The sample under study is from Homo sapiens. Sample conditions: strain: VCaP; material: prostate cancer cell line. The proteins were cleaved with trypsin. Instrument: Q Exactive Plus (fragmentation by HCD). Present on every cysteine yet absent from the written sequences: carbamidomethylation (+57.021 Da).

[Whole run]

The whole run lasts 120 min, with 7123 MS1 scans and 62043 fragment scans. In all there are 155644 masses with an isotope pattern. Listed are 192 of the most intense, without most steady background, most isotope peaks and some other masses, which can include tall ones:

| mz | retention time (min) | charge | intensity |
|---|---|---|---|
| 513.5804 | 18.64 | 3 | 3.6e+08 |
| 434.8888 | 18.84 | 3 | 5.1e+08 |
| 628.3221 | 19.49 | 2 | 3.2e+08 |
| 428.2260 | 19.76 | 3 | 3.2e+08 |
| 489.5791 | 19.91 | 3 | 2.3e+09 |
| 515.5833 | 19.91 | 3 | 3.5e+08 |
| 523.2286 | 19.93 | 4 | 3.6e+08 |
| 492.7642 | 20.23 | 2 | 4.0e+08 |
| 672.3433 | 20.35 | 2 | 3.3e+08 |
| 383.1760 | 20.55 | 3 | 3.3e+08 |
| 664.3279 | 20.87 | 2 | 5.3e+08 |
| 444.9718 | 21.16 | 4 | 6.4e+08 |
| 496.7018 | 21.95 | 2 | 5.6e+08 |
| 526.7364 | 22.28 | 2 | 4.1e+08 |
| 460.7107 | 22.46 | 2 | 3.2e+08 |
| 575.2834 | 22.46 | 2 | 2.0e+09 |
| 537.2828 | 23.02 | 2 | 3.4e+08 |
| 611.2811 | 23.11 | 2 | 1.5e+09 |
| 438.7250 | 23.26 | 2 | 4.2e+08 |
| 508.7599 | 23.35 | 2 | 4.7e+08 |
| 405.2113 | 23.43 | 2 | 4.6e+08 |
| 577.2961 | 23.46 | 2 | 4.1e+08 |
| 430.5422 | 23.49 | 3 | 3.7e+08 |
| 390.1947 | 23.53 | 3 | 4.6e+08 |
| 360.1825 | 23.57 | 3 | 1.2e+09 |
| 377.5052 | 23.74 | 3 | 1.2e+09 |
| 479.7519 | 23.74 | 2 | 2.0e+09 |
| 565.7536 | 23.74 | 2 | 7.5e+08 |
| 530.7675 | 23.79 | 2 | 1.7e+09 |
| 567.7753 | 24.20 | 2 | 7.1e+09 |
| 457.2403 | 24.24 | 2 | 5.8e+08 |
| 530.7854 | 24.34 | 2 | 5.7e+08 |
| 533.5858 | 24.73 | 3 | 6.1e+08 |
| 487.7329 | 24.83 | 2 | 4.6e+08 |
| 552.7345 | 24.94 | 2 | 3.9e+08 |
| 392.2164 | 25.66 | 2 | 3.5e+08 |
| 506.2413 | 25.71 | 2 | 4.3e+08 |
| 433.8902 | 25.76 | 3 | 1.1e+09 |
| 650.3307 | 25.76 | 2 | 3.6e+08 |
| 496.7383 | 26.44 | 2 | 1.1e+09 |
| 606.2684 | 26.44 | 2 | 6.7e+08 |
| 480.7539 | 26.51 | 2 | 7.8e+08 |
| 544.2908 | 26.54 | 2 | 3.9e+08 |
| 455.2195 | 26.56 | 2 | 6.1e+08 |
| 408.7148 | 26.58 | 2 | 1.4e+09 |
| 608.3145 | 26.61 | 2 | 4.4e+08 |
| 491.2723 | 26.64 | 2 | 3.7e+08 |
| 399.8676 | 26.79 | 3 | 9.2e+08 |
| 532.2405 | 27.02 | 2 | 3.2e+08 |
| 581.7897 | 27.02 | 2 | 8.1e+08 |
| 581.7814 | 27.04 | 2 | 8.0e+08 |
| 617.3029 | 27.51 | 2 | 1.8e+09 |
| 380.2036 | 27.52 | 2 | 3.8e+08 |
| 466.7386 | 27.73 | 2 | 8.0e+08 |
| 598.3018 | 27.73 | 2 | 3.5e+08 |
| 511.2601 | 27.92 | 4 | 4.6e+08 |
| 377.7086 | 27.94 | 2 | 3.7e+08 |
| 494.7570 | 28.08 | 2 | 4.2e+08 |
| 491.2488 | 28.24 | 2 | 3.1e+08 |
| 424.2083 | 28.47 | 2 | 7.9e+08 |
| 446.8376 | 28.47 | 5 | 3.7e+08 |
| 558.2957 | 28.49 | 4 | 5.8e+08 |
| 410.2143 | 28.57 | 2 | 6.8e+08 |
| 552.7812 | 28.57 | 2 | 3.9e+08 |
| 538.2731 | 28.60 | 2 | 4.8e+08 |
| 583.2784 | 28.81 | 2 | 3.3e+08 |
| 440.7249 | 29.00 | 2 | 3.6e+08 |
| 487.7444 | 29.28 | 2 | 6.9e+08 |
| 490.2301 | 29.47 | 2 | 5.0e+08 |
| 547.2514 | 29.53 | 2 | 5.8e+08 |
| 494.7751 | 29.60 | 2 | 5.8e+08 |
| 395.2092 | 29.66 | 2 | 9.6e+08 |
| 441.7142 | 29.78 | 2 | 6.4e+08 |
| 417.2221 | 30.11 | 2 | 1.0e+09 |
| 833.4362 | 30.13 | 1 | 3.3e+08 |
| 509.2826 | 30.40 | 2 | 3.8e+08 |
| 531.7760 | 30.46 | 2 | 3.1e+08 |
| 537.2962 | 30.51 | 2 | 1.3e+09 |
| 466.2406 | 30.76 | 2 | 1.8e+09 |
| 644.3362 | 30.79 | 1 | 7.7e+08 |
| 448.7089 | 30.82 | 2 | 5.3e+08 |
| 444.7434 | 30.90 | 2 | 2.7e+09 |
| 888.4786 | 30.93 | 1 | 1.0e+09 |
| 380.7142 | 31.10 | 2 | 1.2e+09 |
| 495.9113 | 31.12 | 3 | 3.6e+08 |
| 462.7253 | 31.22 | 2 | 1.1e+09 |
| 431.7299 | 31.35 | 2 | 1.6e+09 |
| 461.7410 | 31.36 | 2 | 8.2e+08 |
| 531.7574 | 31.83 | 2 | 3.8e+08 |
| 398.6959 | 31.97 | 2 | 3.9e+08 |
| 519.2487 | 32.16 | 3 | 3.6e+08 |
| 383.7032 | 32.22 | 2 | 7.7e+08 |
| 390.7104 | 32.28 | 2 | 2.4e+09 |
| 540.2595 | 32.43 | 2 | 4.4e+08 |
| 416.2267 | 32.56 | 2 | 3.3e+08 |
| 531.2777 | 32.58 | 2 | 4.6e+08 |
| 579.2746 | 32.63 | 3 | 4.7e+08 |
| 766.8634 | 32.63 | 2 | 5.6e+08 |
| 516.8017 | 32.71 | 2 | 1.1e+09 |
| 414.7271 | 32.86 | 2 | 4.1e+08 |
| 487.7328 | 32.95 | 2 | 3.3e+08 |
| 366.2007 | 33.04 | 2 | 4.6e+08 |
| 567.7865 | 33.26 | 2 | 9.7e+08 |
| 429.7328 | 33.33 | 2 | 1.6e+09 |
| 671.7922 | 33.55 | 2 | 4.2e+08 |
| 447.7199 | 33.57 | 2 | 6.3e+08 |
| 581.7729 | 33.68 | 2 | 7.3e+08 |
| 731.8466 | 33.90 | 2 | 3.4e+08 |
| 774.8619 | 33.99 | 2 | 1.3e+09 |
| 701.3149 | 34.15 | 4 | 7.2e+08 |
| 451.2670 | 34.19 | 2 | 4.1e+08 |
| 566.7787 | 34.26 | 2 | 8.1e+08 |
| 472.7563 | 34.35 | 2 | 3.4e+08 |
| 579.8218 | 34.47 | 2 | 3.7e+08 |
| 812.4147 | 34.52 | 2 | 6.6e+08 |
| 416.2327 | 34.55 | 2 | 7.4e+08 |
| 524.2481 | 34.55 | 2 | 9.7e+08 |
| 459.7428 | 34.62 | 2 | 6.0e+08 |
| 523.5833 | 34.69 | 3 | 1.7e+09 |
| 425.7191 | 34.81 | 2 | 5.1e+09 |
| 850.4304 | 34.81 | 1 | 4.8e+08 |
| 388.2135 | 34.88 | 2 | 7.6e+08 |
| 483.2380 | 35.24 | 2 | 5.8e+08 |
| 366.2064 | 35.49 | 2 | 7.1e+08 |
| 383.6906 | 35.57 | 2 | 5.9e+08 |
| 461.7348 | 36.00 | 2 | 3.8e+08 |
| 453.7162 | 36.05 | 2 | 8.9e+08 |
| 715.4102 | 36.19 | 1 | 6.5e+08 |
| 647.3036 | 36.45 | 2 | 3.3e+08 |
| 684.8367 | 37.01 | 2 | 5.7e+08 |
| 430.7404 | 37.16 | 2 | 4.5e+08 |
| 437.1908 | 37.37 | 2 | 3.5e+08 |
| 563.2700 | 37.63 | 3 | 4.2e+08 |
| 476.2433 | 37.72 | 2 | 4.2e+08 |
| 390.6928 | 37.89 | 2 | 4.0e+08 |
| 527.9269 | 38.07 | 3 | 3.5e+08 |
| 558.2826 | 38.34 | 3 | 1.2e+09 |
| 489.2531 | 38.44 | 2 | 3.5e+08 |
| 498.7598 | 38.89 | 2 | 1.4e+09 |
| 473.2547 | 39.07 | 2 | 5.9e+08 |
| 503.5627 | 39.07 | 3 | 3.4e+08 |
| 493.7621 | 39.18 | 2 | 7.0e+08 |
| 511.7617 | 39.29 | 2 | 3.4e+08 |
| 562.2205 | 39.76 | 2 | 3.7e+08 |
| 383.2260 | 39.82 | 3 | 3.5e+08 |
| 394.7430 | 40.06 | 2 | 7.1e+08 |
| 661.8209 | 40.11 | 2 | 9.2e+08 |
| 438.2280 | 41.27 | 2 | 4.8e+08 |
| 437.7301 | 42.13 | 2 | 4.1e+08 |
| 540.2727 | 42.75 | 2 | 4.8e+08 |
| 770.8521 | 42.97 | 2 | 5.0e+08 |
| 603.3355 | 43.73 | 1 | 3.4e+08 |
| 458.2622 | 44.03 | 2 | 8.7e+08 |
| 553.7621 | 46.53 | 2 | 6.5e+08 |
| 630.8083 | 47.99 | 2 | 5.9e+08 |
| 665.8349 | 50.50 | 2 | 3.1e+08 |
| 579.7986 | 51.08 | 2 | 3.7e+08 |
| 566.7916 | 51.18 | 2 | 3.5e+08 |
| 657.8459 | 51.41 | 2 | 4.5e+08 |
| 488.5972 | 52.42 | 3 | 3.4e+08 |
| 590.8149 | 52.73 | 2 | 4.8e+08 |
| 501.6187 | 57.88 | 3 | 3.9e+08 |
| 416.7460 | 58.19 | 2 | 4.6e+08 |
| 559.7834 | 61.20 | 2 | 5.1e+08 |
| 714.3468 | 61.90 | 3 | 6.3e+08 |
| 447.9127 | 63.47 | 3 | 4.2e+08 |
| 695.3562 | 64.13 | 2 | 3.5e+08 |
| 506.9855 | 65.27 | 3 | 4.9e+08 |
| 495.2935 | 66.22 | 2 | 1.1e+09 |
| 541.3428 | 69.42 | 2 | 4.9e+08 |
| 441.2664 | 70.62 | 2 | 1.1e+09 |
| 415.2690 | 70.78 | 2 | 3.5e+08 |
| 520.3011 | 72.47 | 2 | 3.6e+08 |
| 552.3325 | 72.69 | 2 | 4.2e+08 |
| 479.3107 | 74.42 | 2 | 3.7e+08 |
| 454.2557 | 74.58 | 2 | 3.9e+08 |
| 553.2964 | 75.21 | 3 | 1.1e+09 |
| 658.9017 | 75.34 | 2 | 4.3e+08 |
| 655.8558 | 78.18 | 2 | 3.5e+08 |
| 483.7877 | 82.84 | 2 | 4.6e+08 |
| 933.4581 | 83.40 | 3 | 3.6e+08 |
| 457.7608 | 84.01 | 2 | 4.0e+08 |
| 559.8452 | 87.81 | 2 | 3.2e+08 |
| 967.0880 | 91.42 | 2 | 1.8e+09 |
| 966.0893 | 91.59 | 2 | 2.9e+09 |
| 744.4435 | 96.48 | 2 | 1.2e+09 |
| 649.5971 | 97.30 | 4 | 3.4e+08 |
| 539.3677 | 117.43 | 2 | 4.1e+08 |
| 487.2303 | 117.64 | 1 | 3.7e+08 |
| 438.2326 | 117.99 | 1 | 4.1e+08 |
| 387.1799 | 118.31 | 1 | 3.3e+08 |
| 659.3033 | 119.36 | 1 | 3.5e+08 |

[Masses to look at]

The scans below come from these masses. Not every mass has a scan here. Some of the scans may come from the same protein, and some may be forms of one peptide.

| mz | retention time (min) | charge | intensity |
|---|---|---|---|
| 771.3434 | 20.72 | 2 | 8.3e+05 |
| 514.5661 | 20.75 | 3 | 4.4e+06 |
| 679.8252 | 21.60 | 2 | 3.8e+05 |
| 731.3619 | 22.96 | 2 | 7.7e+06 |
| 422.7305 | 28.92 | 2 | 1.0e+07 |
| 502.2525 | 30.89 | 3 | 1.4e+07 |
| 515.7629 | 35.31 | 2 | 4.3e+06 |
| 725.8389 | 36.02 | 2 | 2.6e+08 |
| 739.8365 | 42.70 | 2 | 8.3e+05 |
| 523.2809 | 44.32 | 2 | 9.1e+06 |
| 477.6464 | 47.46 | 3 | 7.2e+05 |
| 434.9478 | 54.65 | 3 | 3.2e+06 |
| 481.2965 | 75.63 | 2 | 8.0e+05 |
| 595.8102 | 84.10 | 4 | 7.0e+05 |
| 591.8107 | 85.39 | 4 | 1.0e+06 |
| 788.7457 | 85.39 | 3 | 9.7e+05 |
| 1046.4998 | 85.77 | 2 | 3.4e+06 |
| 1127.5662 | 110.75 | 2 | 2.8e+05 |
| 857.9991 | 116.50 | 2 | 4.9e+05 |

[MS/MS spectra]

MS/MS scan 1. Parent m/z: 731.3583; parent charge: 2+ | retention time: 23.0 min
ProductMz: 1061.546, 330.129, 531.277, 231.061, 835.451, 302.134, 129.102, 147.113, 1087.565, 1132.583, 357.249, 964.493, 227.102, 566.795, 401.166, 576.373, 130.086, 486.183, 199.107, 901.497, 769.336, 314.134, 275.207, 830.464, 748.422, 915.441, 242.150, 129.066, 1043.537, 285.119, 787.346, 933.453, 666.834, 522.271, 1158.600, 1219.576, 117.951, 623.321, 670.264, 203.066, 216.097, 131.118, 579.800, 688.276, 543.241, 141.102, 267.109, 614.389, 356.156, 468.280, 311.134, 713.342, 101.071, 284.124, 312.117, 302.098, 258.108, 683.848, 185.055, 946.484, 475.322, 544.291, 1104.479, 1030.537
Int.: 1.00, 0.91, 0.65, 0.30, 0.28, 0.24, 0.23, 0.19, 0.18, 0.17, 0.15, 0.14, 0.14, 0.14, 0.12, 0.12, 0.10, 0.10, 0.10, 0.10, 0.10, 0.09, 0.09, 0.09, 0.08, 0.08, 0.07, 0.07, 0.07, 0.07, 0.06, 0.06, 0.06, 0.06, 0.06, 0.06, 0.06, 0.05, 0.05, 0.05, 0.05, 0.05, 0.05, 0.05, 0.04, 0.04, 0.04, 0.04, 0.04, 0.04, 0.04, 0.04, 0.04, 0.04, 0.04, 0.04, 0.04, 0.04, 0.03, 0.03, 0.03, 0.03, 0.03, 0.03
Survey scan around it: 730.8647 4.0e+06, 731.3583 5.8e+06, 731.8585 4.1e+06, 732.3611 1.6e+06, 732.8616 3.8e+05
Candidates:
- DDVAPESGDTTVKK: 99%
Fragment annotation:
* 129.10 = y1-H2O
* 130.09 = y1-NH3
* 147.11 = y1
* 199.11 = PE-CO internal
* 203.07 = a2
* 227.10 = PE internal
* 231.06 = b2
* 275.21 = y2
* 302.13 = a3
* 312.12 = b3-H2O
* 314.13 = PES internal
* 330.13 = b3
* 357.25 = y3-NH3
* 401.17 = b4
* 475.32 = y4
* 486.18 = PESGD internal
* 522.27 = y10-H2O++
* 531.28 = y10++
* 566.80 = y11++
* 576.37 = y5
* 748.42 = y7
* 835.45 = y8
* 946.48 = y9-H2O
* 964.49 = y9
* 1043.54 = y10-H2O
* 1061.55 = y10
* 1132.58 = y11

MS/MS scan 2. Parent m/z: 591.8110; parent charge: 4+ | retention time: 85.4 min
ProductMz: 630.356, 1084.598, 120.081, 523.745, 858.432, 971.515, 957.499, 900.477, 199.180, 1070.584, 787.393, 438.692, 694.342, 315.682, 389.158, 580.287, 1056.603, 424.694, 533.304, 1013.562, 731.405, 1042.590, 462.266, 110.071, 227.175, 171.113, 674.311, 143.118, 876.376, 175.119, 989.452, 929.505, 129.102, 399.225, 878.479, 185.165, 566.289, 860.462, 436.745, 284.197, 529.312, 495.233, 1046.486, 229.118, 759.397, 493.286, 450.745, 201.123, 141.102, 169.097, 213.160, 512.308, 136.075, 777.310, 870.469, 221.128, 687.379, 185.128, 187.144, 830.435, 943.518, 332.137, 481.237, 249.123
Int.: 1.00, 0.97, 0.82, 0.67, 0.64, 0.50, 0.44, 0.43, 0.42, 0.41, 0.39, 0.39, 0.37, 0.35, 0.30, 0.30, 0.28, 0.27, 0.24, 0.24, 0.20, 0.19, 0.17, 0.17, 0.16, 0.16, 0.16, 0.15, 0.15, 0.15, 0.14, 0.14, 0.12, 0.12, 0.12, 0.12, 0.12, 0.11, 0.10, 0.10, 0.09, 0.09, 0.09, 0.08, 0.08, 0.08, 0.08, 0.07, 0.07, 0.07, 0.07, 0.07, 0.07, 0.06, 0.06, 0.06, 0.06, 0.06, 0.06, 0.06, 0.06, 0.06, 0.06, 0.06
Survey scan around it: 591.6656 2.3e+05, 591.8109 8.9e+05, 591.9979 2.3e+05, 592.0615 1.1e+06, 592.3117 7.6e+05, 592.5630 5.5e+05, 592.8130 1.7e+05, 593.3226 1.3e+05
Candidates:
- HMQHENVIGLLDVFTPASSLR: 99%
Fragment annotation:
* 110.07 = imm. H
* 120.08 = imm. F
* 141.10 = PA-CO internal
* 143.12 = IG-CO internal
* 169.10 = PA internal
* 171.11 = IG internal
* 175.12 = y1
* 185.17 = VI-CO internal
* 199.18 = LL-CO internal
* 201.12 = SL internal
* 213.16 = VI internal
* 221.13 = FT-CO internal
* 227.18 = LL internal
* 229.12 = LD internal
* 249.12 = FT internal
* 284.20 = IGL internal
* 315.68 = y6++
* 332.14 = b5++
* 389.16 = b6++
* 399.23 = GLLD internal
* 438.69 = b7++
* 462.27 = y4
* 495.23 = b8++
* 523.75 = b9++
* 533.30 = y5
* 580.29 = b10++
* 630.36 = y6
* 694.34 = b12++
* 731.41 = y7
* 777.31 = b6
* 860.46 = y8-H2O
* 876.38 = b7
* 878.48 = y8
* 989.45 = b8
* 1046.49 = b9

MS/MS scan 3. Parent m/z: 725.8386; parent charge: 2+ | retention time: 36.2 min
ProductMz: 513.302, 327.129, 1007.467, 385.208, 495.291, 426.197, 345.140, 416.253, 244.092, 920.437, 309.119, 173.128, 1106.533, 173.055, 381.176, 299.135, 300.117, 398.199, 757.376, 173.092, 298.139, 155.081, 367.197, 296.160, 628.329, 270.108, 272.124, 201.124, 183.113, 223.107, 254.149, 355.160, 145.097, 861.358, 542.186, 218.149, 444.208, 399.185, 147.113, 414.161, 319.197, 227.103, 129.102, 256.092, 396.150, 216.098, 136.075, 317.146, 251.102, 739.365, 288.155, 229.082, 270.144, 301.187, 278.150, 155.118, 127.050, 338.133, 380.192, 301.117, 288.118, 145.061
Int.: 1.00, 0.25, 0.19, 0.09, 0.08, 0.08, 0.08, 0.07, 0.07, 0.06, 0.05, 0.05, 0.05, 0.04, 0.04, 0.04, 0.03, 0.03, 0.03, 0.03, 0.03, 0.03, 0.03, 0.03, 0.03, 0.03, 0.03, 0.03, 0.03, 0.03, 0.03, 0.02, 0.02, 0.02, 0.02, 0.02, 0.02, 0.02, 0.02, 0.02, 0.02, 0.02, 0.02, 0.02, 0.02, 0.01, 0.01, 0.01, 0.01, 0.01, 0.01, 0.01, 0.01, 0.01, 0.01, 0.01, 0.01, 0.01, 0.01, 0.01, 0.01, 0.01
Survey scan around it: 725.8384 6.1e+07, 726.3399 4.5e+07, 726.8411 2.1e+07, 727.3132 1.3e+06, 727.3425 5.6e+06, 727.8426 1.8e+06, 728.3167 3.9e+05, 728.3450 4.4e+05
Candidates:
- GDATVSYEDPPTAK: 99%
Fragment annotation:
* 129.10 = y1-H2O
* 136.08 = imm. Y
* 145.06 = a2
* 145.10 = AT-CO internal
* 147.11 = y1
* 155.08 = AT-H2O internal
* 173.06 = b2
* 173.09 = AT internal
* 201.12 = y2-NH3
* 216.10 = a3
* 218.15 = y2
* 223.11 = SY-CO internal
* 244.09 = b3
* 251.10 = SY internal
* 270.11 = DAT-H2O internal
* 270.14 = PTA internal
* 278.15 = PPT-H2O internal
* 288.12 = DAT internal
* 288.16 = TVS internal
* 296.16 = PPT internal
* 301.19 = y3-H2O
* 317.15 = a4
* 319.20 = y3
* 327.13 = b4-H2O
* 345.14 = b4
* 367.20 = PPTA internal
* 416.25 = y4
* 426.20 = b5-H2O
* 444.21 = b5
* 495.29 = y5-H2O
* 513.30 = y5
* 628.33 = y6
* 739.37 = y7-H2O
* 757.38 = y7
* 920.44 = y8
* 1007.47 = y9
* 1106.53 = y10

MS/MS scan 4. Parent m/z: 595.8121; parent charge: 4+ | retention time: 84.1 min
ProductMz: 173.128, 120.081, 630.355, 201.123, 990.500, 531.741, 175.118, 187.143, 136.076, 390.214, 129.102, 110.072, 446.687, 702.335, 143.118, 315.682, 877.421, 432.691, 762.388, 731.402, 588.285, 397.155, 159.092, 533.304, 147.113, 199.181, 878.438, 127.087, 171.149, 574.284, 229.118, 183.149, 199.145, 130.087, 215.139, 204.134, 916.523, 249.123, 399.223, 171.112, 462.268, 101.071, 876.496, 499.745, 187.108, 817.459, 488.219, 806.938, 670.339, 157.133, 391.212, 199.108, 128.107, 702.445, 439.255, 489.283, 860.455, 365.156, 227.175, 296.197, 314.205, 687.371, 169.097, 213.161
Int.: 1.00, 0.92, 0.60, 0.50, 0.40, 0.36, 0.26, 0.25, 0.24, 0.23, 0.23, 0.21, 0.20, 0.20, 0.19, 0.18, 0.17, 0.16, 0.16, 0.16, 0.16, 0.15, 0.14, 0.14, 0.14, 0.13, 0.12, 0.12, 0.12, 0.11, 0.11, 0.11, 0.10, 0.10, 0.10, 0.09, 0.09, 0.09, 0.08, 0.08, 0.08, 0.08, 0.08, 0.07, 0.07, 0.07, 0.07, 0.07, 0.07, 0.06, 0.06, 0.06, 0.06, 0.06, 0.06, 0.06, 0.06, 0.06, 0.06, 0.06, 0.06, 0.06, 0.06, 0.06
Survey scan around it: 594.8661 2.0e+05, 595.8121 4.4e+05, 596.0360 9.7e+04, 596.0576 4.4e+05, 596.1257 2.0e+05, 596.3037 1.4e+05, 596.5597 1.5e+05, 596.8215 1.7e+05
Relative to scan 2, this peptide measures about 16.00 Da heavier. Recurring here: that scan's y1, y4, y5, y6, y6++ and y7. Shifted by that mass, divided by the ion's charge: that scan's b6++ to 397.16, b7++ to 446.69, b9++ to 531.74, b10++ to 588.29, b12++ to 702.34.
Candidates:
- HM[Oxidation]QHENVIGLLDVFTPASSLR: 90%
Fragment annotation:
* 101.07 = imm. Q
* 110.07 = imm. H
* 120.08 = imm. F
* 175.12 = y1
* 315.68 = y6++
* 397.16 = b6++
* 399.22 = GLLD internal
* 446.69 = b7++
* 462.27 = y4
* 531.74 = b9++
* 533.30 = y5
* 588.29 = b10++
* 630.36 = y6
* 702.34 = b12++
* 731.40 = y7
* 860.46 = y8-H2O

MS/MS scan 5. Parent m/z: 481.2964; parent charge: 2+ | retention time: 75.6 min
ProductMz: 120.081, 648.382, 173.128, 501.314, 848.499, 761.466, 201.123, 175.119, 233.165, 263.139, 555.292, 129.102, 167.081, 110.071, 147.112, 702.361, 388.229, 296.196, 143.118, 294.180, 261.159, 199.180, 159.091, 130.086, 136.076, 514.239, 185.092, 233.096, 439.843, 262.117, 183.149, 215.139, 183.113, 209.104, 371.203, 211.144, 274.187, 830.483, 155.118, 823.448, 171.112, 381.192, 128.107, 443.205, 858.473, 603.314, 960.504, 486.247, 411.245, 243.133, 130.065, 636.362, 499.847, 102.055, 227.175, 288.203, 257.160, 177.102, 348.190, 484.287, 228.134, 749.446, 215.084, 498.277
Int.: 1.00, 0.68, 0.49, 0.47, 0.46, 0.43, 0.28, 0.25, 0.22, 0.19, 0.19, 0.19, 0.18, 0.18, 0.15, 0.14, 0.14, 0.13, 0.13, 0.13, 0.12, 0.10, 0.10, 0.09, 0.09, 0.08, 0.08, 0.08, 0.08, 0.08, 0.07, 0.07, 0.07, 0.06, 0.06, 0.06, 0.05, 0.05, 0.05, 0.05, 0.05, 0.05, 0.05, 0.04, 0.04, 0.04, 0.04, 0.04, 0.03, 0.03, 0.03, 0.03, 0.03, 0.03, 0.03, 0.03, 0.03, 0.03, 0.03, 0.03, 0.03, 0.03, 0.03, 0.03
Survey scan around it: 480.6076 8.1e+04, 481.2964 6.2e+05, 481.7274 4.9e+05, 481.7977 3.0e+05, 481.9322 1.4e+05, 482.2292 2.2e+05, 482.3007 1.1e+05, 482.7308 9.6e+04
Candidates:
- LSLFLNVR: 99%
Fragment annotation:
* 120.08 = imm. F
* 173.13 = a2
* 175.12 = y1
* 183.11 = b2-H2O
* 201.12 = b2
* 228.13 = LN internal
* 233.17 = LF-CO internal
* 257.16 = y2-NH3
* 261.16 = LF internal
* 274.19 = y2
* 296.20 = b3-H2O
* 348.19 = SLF internal
* 371.20 = y3-NH3
* 388.23 = y3
* 484.29 = y4-NH3
* 501.31 = y4
* 648.38 = y5
* 761.47 = y6
* 830.48 = y7-H2O
* 848.50 = y7

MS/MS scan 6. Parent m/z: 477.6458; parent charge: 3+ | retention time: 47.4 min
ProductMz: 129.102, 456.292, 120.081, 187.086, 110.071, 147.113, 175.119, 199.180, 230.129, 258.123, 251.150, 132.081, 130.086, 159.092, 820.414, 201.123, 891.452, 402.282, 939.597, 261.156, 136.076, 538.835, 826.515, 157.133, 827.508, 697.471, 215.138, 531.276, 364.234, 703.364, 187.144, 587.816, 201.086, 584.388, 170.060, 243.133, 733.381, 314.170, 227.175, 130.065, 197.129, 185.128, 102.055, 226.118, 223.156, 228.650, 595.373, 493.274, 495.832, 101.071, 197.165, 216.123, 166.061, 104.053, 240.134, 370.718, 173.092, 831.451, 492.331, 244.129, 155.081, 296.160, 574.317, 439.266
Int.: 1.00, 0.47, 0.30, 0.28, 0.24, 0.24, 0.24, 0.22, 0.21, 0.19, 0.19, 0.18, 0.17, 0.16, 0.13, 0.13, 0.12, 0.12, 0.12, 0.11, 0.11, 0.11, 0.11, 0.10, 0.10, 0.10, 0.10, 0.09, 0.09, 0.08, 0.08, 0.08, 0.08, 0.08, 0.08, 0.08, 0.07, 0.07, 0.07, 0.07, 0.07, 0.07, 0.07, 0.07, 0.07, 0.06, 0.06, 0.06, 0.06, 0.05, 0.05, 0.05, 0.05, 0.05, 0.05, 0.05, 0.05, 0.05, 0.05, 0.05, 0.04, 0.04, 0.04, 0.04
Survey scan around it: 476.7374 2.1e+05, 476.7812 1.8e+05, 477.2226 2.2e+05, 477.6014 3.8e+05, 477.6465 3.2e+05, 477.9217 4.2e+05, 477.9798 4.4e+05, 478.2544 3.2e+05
Candidates:
- KLIHLEIKPAIR: 99%
Fragment annotation:
* 102.06 = imm. E
* 110.07 = imm. H
* 175.12 = y1
* 228.65 = y4++
* 364.23 = LIH internal
* 439.27 = y4-NH3
* 456.29 = y4
* 492.33 = b4
* 493.27 = IHLE internal
* 538.84 = y9++
* 584.39 = y5
* 595.37 = y10++
* 697.47 = y6
* 826.52 = y7
* 939.60 = y8

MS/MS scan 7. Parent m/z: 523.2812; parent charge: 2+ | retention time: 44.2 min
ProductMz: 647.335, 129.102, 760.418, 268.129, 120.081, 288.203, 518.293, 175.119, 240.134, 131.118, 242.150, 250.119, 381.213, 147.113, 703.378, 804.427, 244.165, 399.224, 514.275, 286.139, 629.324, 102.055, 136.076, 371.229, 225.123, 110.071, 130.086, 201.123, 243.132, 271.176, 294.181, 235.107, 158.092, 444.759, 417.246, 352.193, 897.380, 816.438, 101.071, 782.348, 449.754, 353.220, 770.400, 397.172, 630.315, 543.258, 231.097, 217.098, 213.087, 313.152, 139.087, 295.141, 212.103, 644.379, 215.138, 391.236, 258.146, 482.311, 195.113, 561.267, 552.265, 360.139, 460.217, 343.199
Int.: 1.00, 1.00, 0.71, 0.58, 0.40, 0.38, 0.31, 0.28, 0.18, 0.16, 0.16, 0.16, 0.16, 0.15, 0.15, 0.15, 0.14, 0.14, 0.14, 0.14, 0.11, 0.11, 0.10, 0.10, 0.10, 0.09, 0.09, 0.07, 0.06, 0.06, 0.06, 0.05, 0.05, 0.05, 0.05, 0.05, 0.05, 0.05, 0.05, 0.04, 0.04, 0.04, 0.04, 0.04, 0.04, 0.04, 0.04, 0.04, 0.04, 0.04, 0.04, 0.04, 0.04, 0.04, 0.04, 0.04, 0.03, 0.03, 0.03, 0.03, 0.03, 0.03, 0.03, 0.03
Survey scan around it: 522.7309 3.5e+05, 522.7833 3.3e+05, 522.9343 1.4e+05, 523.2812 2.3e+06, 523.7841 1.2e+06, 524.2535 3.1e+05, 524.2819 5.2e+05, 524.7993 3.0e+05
Candidates:
- [Formyl]-EKIETELR: 90%
Fragment annotation:
* 102.06 = imm. E
* 158.09 = y1-NH3
* 175.12 = y1
* 213.09 = ET-H2O internal
* 215.14 = IE-CO internal
* 225.12 = IE-H2O internal
* 231.10 = ET internal
* 243.13 = IE internal
* 258.15 = a2
* 268.13 = b2-H2O
* 271.18 = y2-NH3
* 286.14 = b2
* 288.20 = y2
* 360.14 = ETE internal
* 371.23 = a3
* 381.21 = b3-H2O
* 399.22 = b3
* 417.25 = y3
* 444.76 = y7++
* 514.28 = prec-H2O++
* 518.29 = y4
* 647.34 = y5
* 760.42 = y6

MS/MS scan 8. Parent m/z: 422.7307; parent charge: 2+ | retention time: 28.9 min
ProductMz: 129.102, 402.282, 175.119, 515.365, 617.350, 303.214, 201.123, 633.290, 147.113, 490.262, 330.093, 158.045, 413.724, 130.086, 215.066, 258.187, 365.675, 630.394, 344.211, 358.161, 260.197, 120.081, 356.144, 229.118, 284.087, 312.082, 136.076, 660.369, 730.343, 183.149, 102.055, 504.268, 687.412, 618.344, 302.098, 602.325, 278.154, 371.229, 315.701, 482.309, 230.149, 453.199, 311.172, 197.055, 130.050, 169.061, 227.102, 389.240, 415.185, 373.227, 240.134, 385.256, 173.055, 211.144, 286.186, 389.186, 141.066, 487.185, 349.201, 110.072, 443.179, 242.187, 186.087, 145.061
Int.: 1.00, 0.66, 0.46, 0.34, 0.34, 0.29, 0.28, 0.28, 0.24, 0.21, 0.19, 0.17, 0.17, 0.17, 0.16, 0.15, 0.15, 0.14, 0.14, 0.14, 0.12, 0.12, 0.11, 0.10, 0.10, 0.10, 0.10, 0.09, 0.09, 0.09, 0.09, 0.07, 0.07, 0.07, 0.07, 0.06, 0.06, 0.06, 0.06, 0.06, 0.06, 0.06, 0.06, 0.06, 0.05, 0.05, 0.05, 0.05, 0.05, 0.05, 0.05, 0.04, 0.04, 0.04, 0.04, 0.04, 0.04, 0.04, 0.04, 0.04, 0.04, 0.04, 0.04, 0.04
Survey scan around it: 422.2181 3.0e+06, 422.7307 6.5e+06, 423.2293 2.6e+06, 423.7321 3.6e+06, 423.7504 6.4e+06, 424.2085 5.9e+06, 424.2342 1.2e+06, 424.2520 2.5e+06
Candidates:
- [Formyl]-EGDIVKR: 90%
Fragment annotation:
* 102.06 = imm. E
* 130.05 = a1
* 145.06 = GD-CO internal
* 158.05 = b1
* 173.06 = GD internal
* 175.12 = y1
* 197.06 = b2-H2O
* 201.12 = DI-CO internal
* 215.07 = b2
* 229.12 = DI internal
* 258.19 = y4++
* 286.19 = y2-NH3
* 302.10 = a3
* 303.21 = y2
* 312.08 = b3-H2O
* 315.70 = y5++
* 330.09 = b3
* 344.21 = y6++
* 385.26 = y3-NH3
* 402.28 = y3
* 413.72 = prec-H2O++
* 415.19 = a4
* 443.18 = b4
* 515.37 = y4
* 630.39 = y5
* 687.41 = y6

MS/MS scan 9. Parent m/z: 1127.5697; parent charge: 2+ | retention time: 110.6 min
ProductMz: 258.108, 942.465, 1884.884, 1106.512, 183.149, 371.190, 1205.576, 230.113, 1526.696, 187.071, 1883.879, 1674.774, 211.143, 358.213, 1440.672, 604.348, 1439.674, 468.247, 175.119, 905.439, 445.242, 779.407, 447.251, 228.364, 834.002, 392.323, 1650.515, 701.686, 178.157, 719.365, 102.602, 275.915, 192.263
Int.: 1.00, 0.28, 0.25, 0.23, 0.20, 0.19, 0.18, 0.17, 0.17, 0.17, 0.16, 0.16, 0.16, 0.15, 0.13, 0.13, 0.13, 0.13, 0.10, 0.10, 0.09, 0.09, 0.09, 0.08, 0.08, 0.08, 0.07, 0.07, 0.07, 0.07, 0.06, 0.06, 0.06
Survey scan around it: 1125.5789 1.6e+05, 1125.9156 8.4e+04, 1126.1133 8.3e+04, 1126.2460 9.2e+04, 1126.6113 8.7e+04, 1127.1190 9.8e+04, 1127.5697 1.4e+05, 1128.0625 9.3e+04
Candidates:
- [Formyl]-SAALPIFSSFVSNWDEATKR: 90%
Fragment annotation:
* 175.12 = y1
* 183.15 = LP-CO internal
* 187.07 = b2
* 211.14 = LP internal
* 230.11 = a3
* 258.11 = b3
* 358.21 = PIF internal
* 371.19 = b4
* 445.24 = PIFS internal
* 468.25 = b5
* 604.35 = y5
* 719.37 = y6
* 905.44 = y7
* 942.47 = y16++
* 1106.51 = y9
* 1205.58 = y10
* 1439.67 = y12
* 1440.67 = y12 isotope
* 1526.70 = y13

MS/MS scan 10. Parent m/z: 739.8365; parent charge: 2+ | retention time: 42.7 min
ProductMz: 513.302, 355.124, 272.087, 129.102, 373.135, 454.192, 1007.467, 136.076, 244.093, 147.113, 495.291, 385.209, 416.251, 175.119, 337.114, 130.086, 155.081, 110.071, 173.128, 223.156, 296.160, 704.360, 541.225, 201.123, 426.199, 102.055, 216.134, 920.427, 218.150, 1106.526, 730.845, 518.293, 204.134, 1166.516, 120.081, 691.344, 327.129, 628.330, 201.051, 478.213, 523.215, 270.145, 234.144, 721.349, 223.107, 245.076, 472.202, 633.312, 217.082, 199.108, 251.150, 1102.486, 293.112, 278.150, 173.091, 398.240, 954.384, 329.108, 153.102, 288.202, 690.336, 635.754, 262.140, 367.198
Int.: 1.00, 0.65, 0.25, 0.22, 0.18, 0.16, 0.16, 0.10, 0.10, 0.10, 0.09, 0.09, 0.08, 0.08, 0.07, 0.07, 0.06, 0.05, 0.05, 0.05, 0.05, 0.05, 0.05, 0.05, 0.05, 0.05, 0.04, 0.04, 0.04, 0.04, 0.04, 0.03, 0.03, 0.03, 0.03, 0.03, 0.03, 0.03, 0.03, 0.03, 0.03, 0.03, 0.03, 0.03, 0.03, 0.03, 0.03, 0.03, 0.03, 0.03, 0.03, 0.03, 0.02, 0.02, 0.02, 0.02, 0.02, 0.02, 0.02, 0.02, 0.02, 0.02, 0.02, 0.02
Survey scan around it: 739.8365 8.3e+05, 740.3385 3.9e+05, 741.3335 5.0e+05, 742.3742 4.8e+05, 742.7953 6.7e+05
Against scan 3, this peptide measures about 28.00 Da heavier. The peaks in common include that scan's y1, y2, y4, y5, y6, y8, y9 and y10. Shifted by that mass: scan 3's b2 to 201.05, b3 to 272.09, b4 to 373.14, b5 to 472.20.
Candidates:
- [Formyl]-GDATVSYEDPPTAK: 90%
Fragment annotation:
* 102.06 = imm. E
* 129.10 = y1-H2O
* 130.09 = y1-NH3
* 136.08 = imm. Y
* 147.11 = y1
* 155.08 = AT-H2O internal
* 173.09 = AT internal
* 199.11 = PT internal
* 201.05 = b2
* 201.12 = y2-NH3
* 217.08 = ED-CO internal
* 218.15 = y2
* 244.09 = a3
* 245.08 = ED internal
* 270.15 = PTA internal
* 272.09 = b3
* 278.15 = PPT-H2O internal
* 293.11 = YE internal
* 296.16 = PPT internal
* 355.12 = b4-H2O
* 367.20 = PPTA internal
* 373.14 = b4
* 398.24 = y4-H2O
* 416.25 = y4
* 454.19 = b5-H2O
* 472.20 = b5
* 495.29 = y5-H2O
* 513.30 = y5
* 541.23 = b6-H2O
* 628.33 = y6
* 920.43 = y8
* 1007.47 = y9
* 1106.53 = y10

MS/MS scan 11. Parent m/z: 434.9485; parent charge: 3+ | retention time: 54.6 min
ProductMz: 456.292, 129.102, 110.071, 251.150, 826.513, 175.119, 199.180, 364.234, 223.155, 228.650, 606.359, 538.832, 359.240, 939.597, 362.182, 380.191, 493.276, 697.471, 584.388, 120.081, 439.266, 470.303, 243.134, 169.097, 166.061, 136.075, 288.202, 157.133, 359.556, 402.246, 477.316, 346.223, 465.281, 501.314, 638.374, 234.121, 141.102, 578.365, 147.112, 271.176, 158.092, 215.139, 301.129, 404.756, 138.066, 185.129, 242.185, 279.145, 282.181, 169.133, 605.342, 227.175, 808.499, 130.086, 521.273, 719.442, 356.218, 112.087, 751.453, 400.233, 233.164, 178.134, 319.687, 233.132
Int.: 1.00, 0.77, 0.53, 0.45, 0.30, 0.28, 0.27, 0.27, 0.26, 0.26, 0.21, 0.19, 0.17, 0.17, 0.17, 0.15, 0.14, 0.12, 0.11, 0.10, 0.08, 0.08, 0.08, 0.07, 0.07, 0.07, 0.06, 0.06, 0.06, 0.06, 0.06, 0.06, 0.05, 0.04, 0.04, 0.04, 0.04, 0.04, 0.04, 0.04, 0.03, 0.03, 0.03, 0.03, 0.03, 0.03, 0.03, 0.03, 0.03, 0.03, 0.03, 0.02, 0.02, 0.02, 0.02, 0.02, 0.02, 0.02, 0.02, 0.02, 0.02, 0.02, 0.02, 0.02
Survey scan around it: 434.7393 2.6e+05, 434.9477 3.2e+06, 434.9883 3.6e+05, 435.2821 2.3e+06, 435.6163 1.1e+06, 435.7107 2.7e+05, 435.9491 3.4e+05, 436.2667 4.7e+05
Against scan 6, the neutral mass is about 128.09 Da lighter. Shared peaks include scan 6's y1, y4, y4++, y5, y6, y7, y8 and y9++. Moved by the same mass: that scan's b4 to 364.23 (b3 here).
Candidates:
- LIHLEIKPAIR: 99%
Fragment annotation:
* 110.07 = imm. H
* 112.09 = imm. R-NH3
* 141.10 = PA-CO internal
* 157.13 = AI-CO internal
* 158.09 = y1-NH3
* 169.10 = PA internal
* 175.12 = y1
* 185.13 = AI internal
* 199.18 = a2
* 215.14 = LE-CO internal
* 223.16 = IH-CO internal
* 227.18 = b2
* 228.65 = y4++
* 242.19 = IK internal
* 243.13 = LE internal
* 251.15 = IH internal
* 271.18 = y2-NH3
* 282.18 = PAI internal
* 288.20 = y2
* 346.22 = b3-H2O
* 356.22 = LEI internal
* 359.24 = y3
* 359.56 = y9+++
* 362.18 = HLE-H2O internal
* 364.23 = b3
* 380.19 = HLE internal
* 404.76 = y7-H2O++
* 439.27 = y4-NH3
* 456.29 = y4
* 470.30 = y8++
* 477.32 = b4
* 493.28 = IHLE internal
* 538.83 = y9++
* 578.37 = a5
* 584.39 = y5
* 606.36 = b5
* 697.47 = y6
* 719.44 = b6
* 808.50 = y7-H2O
* 826.51 = y7
* 939.60 = y8

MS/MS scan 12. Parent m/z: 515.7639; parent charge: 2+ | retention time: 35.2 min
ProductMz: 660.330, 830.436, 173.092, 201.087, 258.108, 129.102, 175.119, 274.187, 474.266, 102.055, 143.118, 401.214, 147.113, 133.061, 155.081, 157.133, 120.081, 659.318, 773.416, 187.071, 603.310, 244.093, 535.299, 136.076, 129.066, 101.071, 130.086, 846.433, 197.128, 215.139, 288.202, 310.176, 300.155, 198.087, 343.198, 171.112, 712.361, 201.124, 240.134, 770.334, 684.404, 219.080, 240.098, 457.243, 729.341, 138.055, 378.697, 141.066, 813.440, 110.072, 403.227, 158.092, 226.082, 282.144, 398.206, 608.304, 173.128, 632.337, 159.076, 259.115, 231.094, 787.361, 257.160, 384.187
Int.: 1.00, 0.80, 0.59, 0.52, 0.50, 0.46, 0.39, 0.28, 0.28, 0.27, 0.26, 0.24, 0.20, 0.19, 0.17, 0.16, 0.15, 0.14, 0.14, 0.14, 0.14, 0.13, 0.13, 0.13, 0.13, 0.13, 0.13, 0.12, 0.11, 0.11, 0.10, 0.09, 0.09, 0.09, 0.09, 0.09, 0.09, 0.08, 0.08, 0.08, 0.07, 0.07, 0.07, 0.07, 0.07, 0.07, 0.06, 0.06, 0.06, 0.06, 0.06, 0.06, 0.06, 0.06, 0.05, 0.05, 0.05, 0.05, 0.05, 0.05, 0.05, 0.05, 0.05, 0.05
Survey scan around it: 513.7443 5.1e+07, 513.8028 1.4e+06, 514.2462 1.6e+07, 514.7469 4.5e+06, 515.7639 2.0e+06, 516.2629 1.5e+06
Candidates:
- AEGLGEAEVR: 99%
Fragment annotation:
* 102.06 = imm. E
* 143.12 = GL-CO internal
* 158.09 = y1-NH3
* 159.08 = EG-CO internal
* 171.11 = GL internal
* 173.09 = a2
* 175.12 = y1
* 187.07 = EG internal
* 201.09 = b2
* 240.10 = b3-H2O
* 257.16 = y2-NH3
* 258.11 = b3
* 274.19 = y2
* 282.14 = EGL-H2O internal
* 300.16 = EGL internal
* 378.70 = y7-NH3++
* 403.23 = y3
* 457.24 = y4-NH3
* 474.27 = y4
* 603.31 = y5
* 660.33 = y6
* 773.42 = y7
* 830.44 = y8

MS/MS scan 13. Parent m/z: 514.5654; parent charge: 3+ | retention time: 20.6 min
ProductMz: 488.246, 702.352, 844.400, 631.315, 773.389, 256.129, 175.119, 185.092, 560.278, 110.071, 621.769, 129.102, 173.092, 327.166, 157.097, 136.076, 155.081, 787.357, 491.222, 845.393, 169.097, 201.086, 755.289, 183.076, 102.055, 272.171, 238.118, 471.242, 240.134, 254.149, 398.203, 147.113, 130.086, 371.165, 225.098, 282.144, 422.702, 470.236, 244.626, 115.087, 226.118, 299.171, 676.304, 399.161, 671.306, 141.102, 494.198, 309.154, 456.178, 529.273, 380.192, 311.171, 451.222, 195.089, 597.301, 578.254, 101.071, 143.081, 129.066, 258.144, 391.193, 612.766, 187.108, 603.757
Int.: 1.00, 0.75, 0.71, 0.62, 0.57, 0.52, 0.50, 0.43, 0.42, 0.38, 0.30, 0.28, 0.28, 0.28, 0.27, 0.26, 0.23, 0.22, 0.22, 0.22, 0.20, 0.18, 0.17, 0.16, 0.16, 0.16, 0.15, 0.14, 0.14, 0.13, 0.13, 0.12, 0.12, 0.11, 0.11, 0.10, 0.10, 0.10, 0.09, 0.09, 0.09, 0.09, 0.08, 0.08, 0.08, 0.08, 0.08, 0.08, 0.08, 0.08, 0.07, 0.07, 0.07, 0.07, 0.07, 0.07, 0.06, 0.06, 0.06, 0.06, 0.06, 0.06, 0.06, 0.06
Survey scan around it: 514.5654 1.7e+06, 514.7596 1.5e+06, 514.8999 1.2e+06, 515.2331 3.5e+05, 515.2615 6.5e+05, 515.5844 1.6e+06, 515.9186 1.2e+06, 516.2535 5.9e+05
Candidates:
- EAVSSSHGPSDPTDR: 99%
Fragment annotation:
* 102.06 = a1
* 110.07 = imm. H
* 173.09 = a2
* 175.12 = y1
* 183.08 = b2-H2O
* 201.09 = b2
* 240.13 = AVS-H2O internal
* 244.63 = y4++
* 258.14 = AVS internal
* 282.14 = b3-H2O
* 391.19 = y3
* 399.16 = SSSH internal
* 470.24 = y4-H2O
* 488.25 = y4
* 491.22 = y9++
* 578.25 = y11++
* 612.77 = y12-H2O++
* 621.77 = y12++
* 671.31 = y13++
* 787.36 = y7

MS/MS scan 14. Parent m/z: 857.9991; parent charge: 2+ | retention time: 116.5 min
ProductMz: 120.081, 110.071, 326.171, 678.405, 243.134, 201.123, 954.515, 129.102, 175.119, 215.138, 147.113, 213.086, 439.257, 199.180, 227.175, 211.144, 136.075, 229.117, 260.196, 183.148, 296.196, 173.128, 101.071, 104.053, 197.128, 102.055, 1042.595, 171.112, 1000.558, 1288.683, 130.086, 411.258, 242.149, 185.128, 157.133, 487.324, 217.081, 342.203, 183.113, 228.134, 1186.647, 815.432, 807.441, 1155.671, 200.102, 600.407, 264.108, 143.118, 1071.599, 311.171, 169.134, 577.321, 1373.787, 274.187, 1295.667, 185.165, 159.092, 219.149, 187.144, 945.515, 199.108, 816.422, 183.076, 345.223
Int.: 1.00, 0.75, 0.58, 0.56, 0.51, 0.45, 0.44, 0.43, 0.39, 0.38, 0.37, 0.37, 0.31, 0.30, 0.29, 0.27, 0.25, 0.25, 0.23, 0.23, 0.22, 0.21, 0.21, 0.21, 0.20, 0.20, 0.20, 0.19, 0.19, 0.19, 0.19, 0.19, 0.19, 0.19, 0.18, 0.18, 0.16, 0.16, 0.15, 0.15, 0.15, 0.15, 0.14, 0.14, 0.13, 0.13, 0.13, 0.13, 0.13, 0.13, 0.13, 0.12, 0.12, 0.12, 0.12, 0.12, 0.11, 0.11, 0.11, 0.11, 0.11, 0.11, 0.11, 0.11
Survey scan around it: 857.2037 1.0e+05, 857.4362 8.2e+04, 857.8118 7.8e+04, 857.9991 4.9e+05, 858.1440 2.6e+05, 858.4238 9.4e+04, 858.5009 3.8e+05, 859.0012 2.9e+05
Candidates:
- ELVFALWQQLGAVLK: 95%
Fragment annotation:
* 101.07 = imm. Q
* 102.06 = a1
* 120.08 = imm. F
* 129.10 = y1-H2O
* 130.09 = y1-NH3
* 147.11 = y1
* 159.09 = imm. W
* 215.14 = a2
* 228.13 = GAV internal
* 242.15 = LGA internal
* 243.13 = b2
* 260.20 = y2
* 342.20 = b3
* 487.32 = y5
* 600.41 = y6
* 1042.60 = y9
* 1155.67 = y10
* 1373.79 = y12

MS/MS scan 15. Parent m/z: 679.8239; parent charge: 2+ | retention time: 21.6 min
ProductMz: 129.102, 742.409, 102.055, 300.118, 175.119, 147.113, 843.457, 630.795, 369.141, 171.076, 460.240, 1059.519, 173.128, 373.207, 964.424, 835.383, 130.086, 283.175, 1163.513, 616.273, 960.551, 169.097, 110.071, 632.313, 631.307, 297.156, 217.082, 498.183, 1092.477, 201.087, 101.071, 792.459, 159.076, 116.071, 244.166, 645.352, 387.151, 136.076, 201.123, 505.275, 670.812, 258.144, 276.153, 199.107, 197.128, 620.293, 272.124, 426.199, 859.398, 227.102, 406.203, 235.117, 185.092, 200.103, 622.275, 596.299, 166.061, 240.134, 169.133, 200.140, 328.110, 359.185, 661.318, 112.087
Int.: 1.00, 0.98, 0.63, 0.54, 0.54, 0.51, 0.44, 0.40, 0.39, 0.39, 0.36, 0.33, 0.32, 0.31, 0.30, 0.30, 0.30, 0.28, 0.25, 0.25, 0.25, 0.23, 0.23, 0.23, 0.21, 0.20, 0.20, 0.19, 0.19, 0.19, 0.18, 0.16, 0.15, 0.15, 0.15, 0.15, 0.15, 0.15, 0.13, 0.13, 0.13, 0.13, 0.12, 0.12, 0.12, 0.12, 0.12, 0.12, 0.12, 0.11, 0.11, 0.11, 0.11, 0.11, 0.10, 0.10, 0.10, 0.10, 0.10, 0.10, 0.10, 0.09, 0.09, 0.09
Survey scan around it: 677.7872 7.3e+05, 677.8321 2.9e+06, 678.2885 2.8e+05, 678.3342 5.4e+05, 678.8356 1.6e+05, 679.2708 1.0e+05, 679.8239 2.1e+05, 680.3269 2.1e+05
Candidates:
- [Formyl]-AAESETPGKSPEK: 90%
Fragment annotation:
* 102.06 = imm. E
* 129.10 = y1-H2O
* 130.09 = y1-NH3
* 147.11 = y1
* 171.08 = b2
* 258.14 = y2-H2O
* 272.12 = a3
* 276.15 = y2
* 283.18 = PGK internal
* 300.12 = b3
* 369.14 = b4-H2O
* 373.21 = y3
* 387.15 = b4
* 460.24 = y4
* 498.18 = b5-H2O
* 596.30 = PGKSPE internal
* 645.35 = y6
* 670.81 = prec-H2O++
* 742.41 = y7
* 843.46 = y8
* 1059.52 = y10

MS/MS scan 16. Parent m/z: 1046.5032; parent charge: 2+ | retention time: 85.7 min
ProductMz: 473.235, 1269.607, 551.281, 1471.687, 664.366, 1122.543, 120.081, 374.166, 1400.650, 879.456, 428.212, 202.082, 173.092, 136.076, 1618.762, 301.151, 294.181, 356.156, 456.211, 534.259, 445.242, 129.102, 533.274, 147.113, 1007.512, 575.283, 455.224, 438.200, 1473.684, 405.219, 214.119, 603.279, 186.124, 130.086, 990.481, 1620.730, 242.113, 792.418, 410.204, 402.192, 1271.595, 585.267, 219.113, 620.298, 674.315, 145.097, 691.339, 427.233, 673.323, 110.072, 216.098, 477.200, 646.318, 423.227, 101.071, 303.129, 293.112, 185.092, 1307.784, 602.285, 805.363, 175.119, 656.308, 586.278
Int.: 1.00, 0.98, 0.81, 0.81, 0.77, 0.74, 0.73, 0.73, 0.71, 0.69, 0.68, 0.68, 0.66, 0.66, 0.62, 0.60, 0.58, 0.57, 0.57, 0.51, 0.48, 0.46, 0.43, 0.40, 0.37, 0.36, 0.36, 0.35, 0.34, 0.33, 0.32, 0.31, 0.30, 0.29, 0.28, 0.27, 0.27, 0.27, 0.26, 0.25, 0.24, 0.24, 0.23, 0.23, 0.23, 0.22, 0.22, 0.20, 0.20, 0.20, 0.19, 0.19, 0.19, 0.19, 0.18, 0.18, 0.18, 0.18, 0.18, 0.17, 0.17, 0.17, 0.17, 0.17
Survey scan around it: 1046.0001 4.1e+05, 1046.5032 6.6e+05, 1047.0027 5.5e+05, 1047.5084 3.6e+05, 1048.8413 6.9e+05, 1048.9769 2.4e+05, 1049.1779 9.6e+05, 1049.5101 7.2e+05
Candidates: unidentified

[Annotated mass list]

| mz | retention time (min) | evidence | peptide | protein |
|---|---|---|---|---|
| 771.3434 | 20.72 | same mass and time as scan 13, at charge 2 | EAVSSSHGPSDPTDR | PMS2 |
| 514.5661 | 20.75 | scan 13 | EAVSSSHGPSDPTDR | PMS2 |
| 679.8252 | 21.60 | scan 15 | [Formyl]-AAESETPGKSPEK | RSL1D1 |
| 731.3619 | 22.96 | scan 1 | DDVAPESGDTTVKK | RSL1D1 |
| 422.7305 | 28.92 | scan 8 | [Formyl]-EGDIVKR | ATP5F1A |
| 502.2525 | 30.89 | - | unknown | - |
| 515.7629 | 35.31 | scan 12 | AEGLGEAEVR | WDR81 |
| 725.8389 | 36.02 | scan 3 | GDATVSYEDPPTAK | EWSR1 |
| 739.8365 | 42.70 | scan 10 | [Formyl]-GDATVSYEDPPTAK | EWSR1 |
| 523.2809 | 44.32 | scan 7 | [Formyl]-EKIETELR | YWHAZ |
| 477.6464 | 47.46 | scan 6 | KLIHLEIKPAIR | MAP2K1 (or a close relative) |
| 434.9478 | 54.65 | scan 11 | LIHLEIKPAIR | MAP2K1 (or a close relative) |
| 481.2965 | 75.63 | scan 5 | LSLFLNVR | MYD88 |
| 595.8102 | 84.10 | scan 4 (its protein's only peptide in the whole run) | HM[Oxidation]QHENVIGLLDVFTPASSLR | MAPK13 (rests on one peptide) |
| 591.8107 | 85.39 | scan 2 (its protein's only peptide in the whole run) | HMQHENVIGLLDVFTPASSLR | MAPK13 (rests on one peptide) |
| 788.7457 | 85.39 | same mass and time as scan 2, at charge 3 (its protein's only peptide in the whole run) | HMQHENVIGLLDVFTPASSLR | MAPK13 (rests on one peptide) |
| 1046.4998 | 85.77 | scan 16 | unknown | - |
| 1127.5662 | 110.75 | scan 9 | [Formyl]-SAALPIFSSFVSNWDEATKR | RSL1D1 |
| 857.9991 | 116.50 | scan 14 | ELVFALWQQLGAVLK | WDR81 |

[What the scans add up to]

- Scans 1, 9 and 15: 3 peptides of Ribosomal L1 domain-containing protein 1 (RSL1D1, O76021). These scans cover residues 258-277, 319-332 and 418-430 of its 490 residues.
- Scans 6 and 11: 2 peptides of Dual specificity mitogen-activated protein kinase kinase 1 (MAP2K1, Q02750). These scans cover residues 97-108 of its 393 residues. Each could also come from a close relative.
- Scans 12 and 14: 2 peptides of WD repeat-containing protein 81 (WDR81, Q562E7). These scans cover residues 79-88 and 900-914 of its 1941 residues.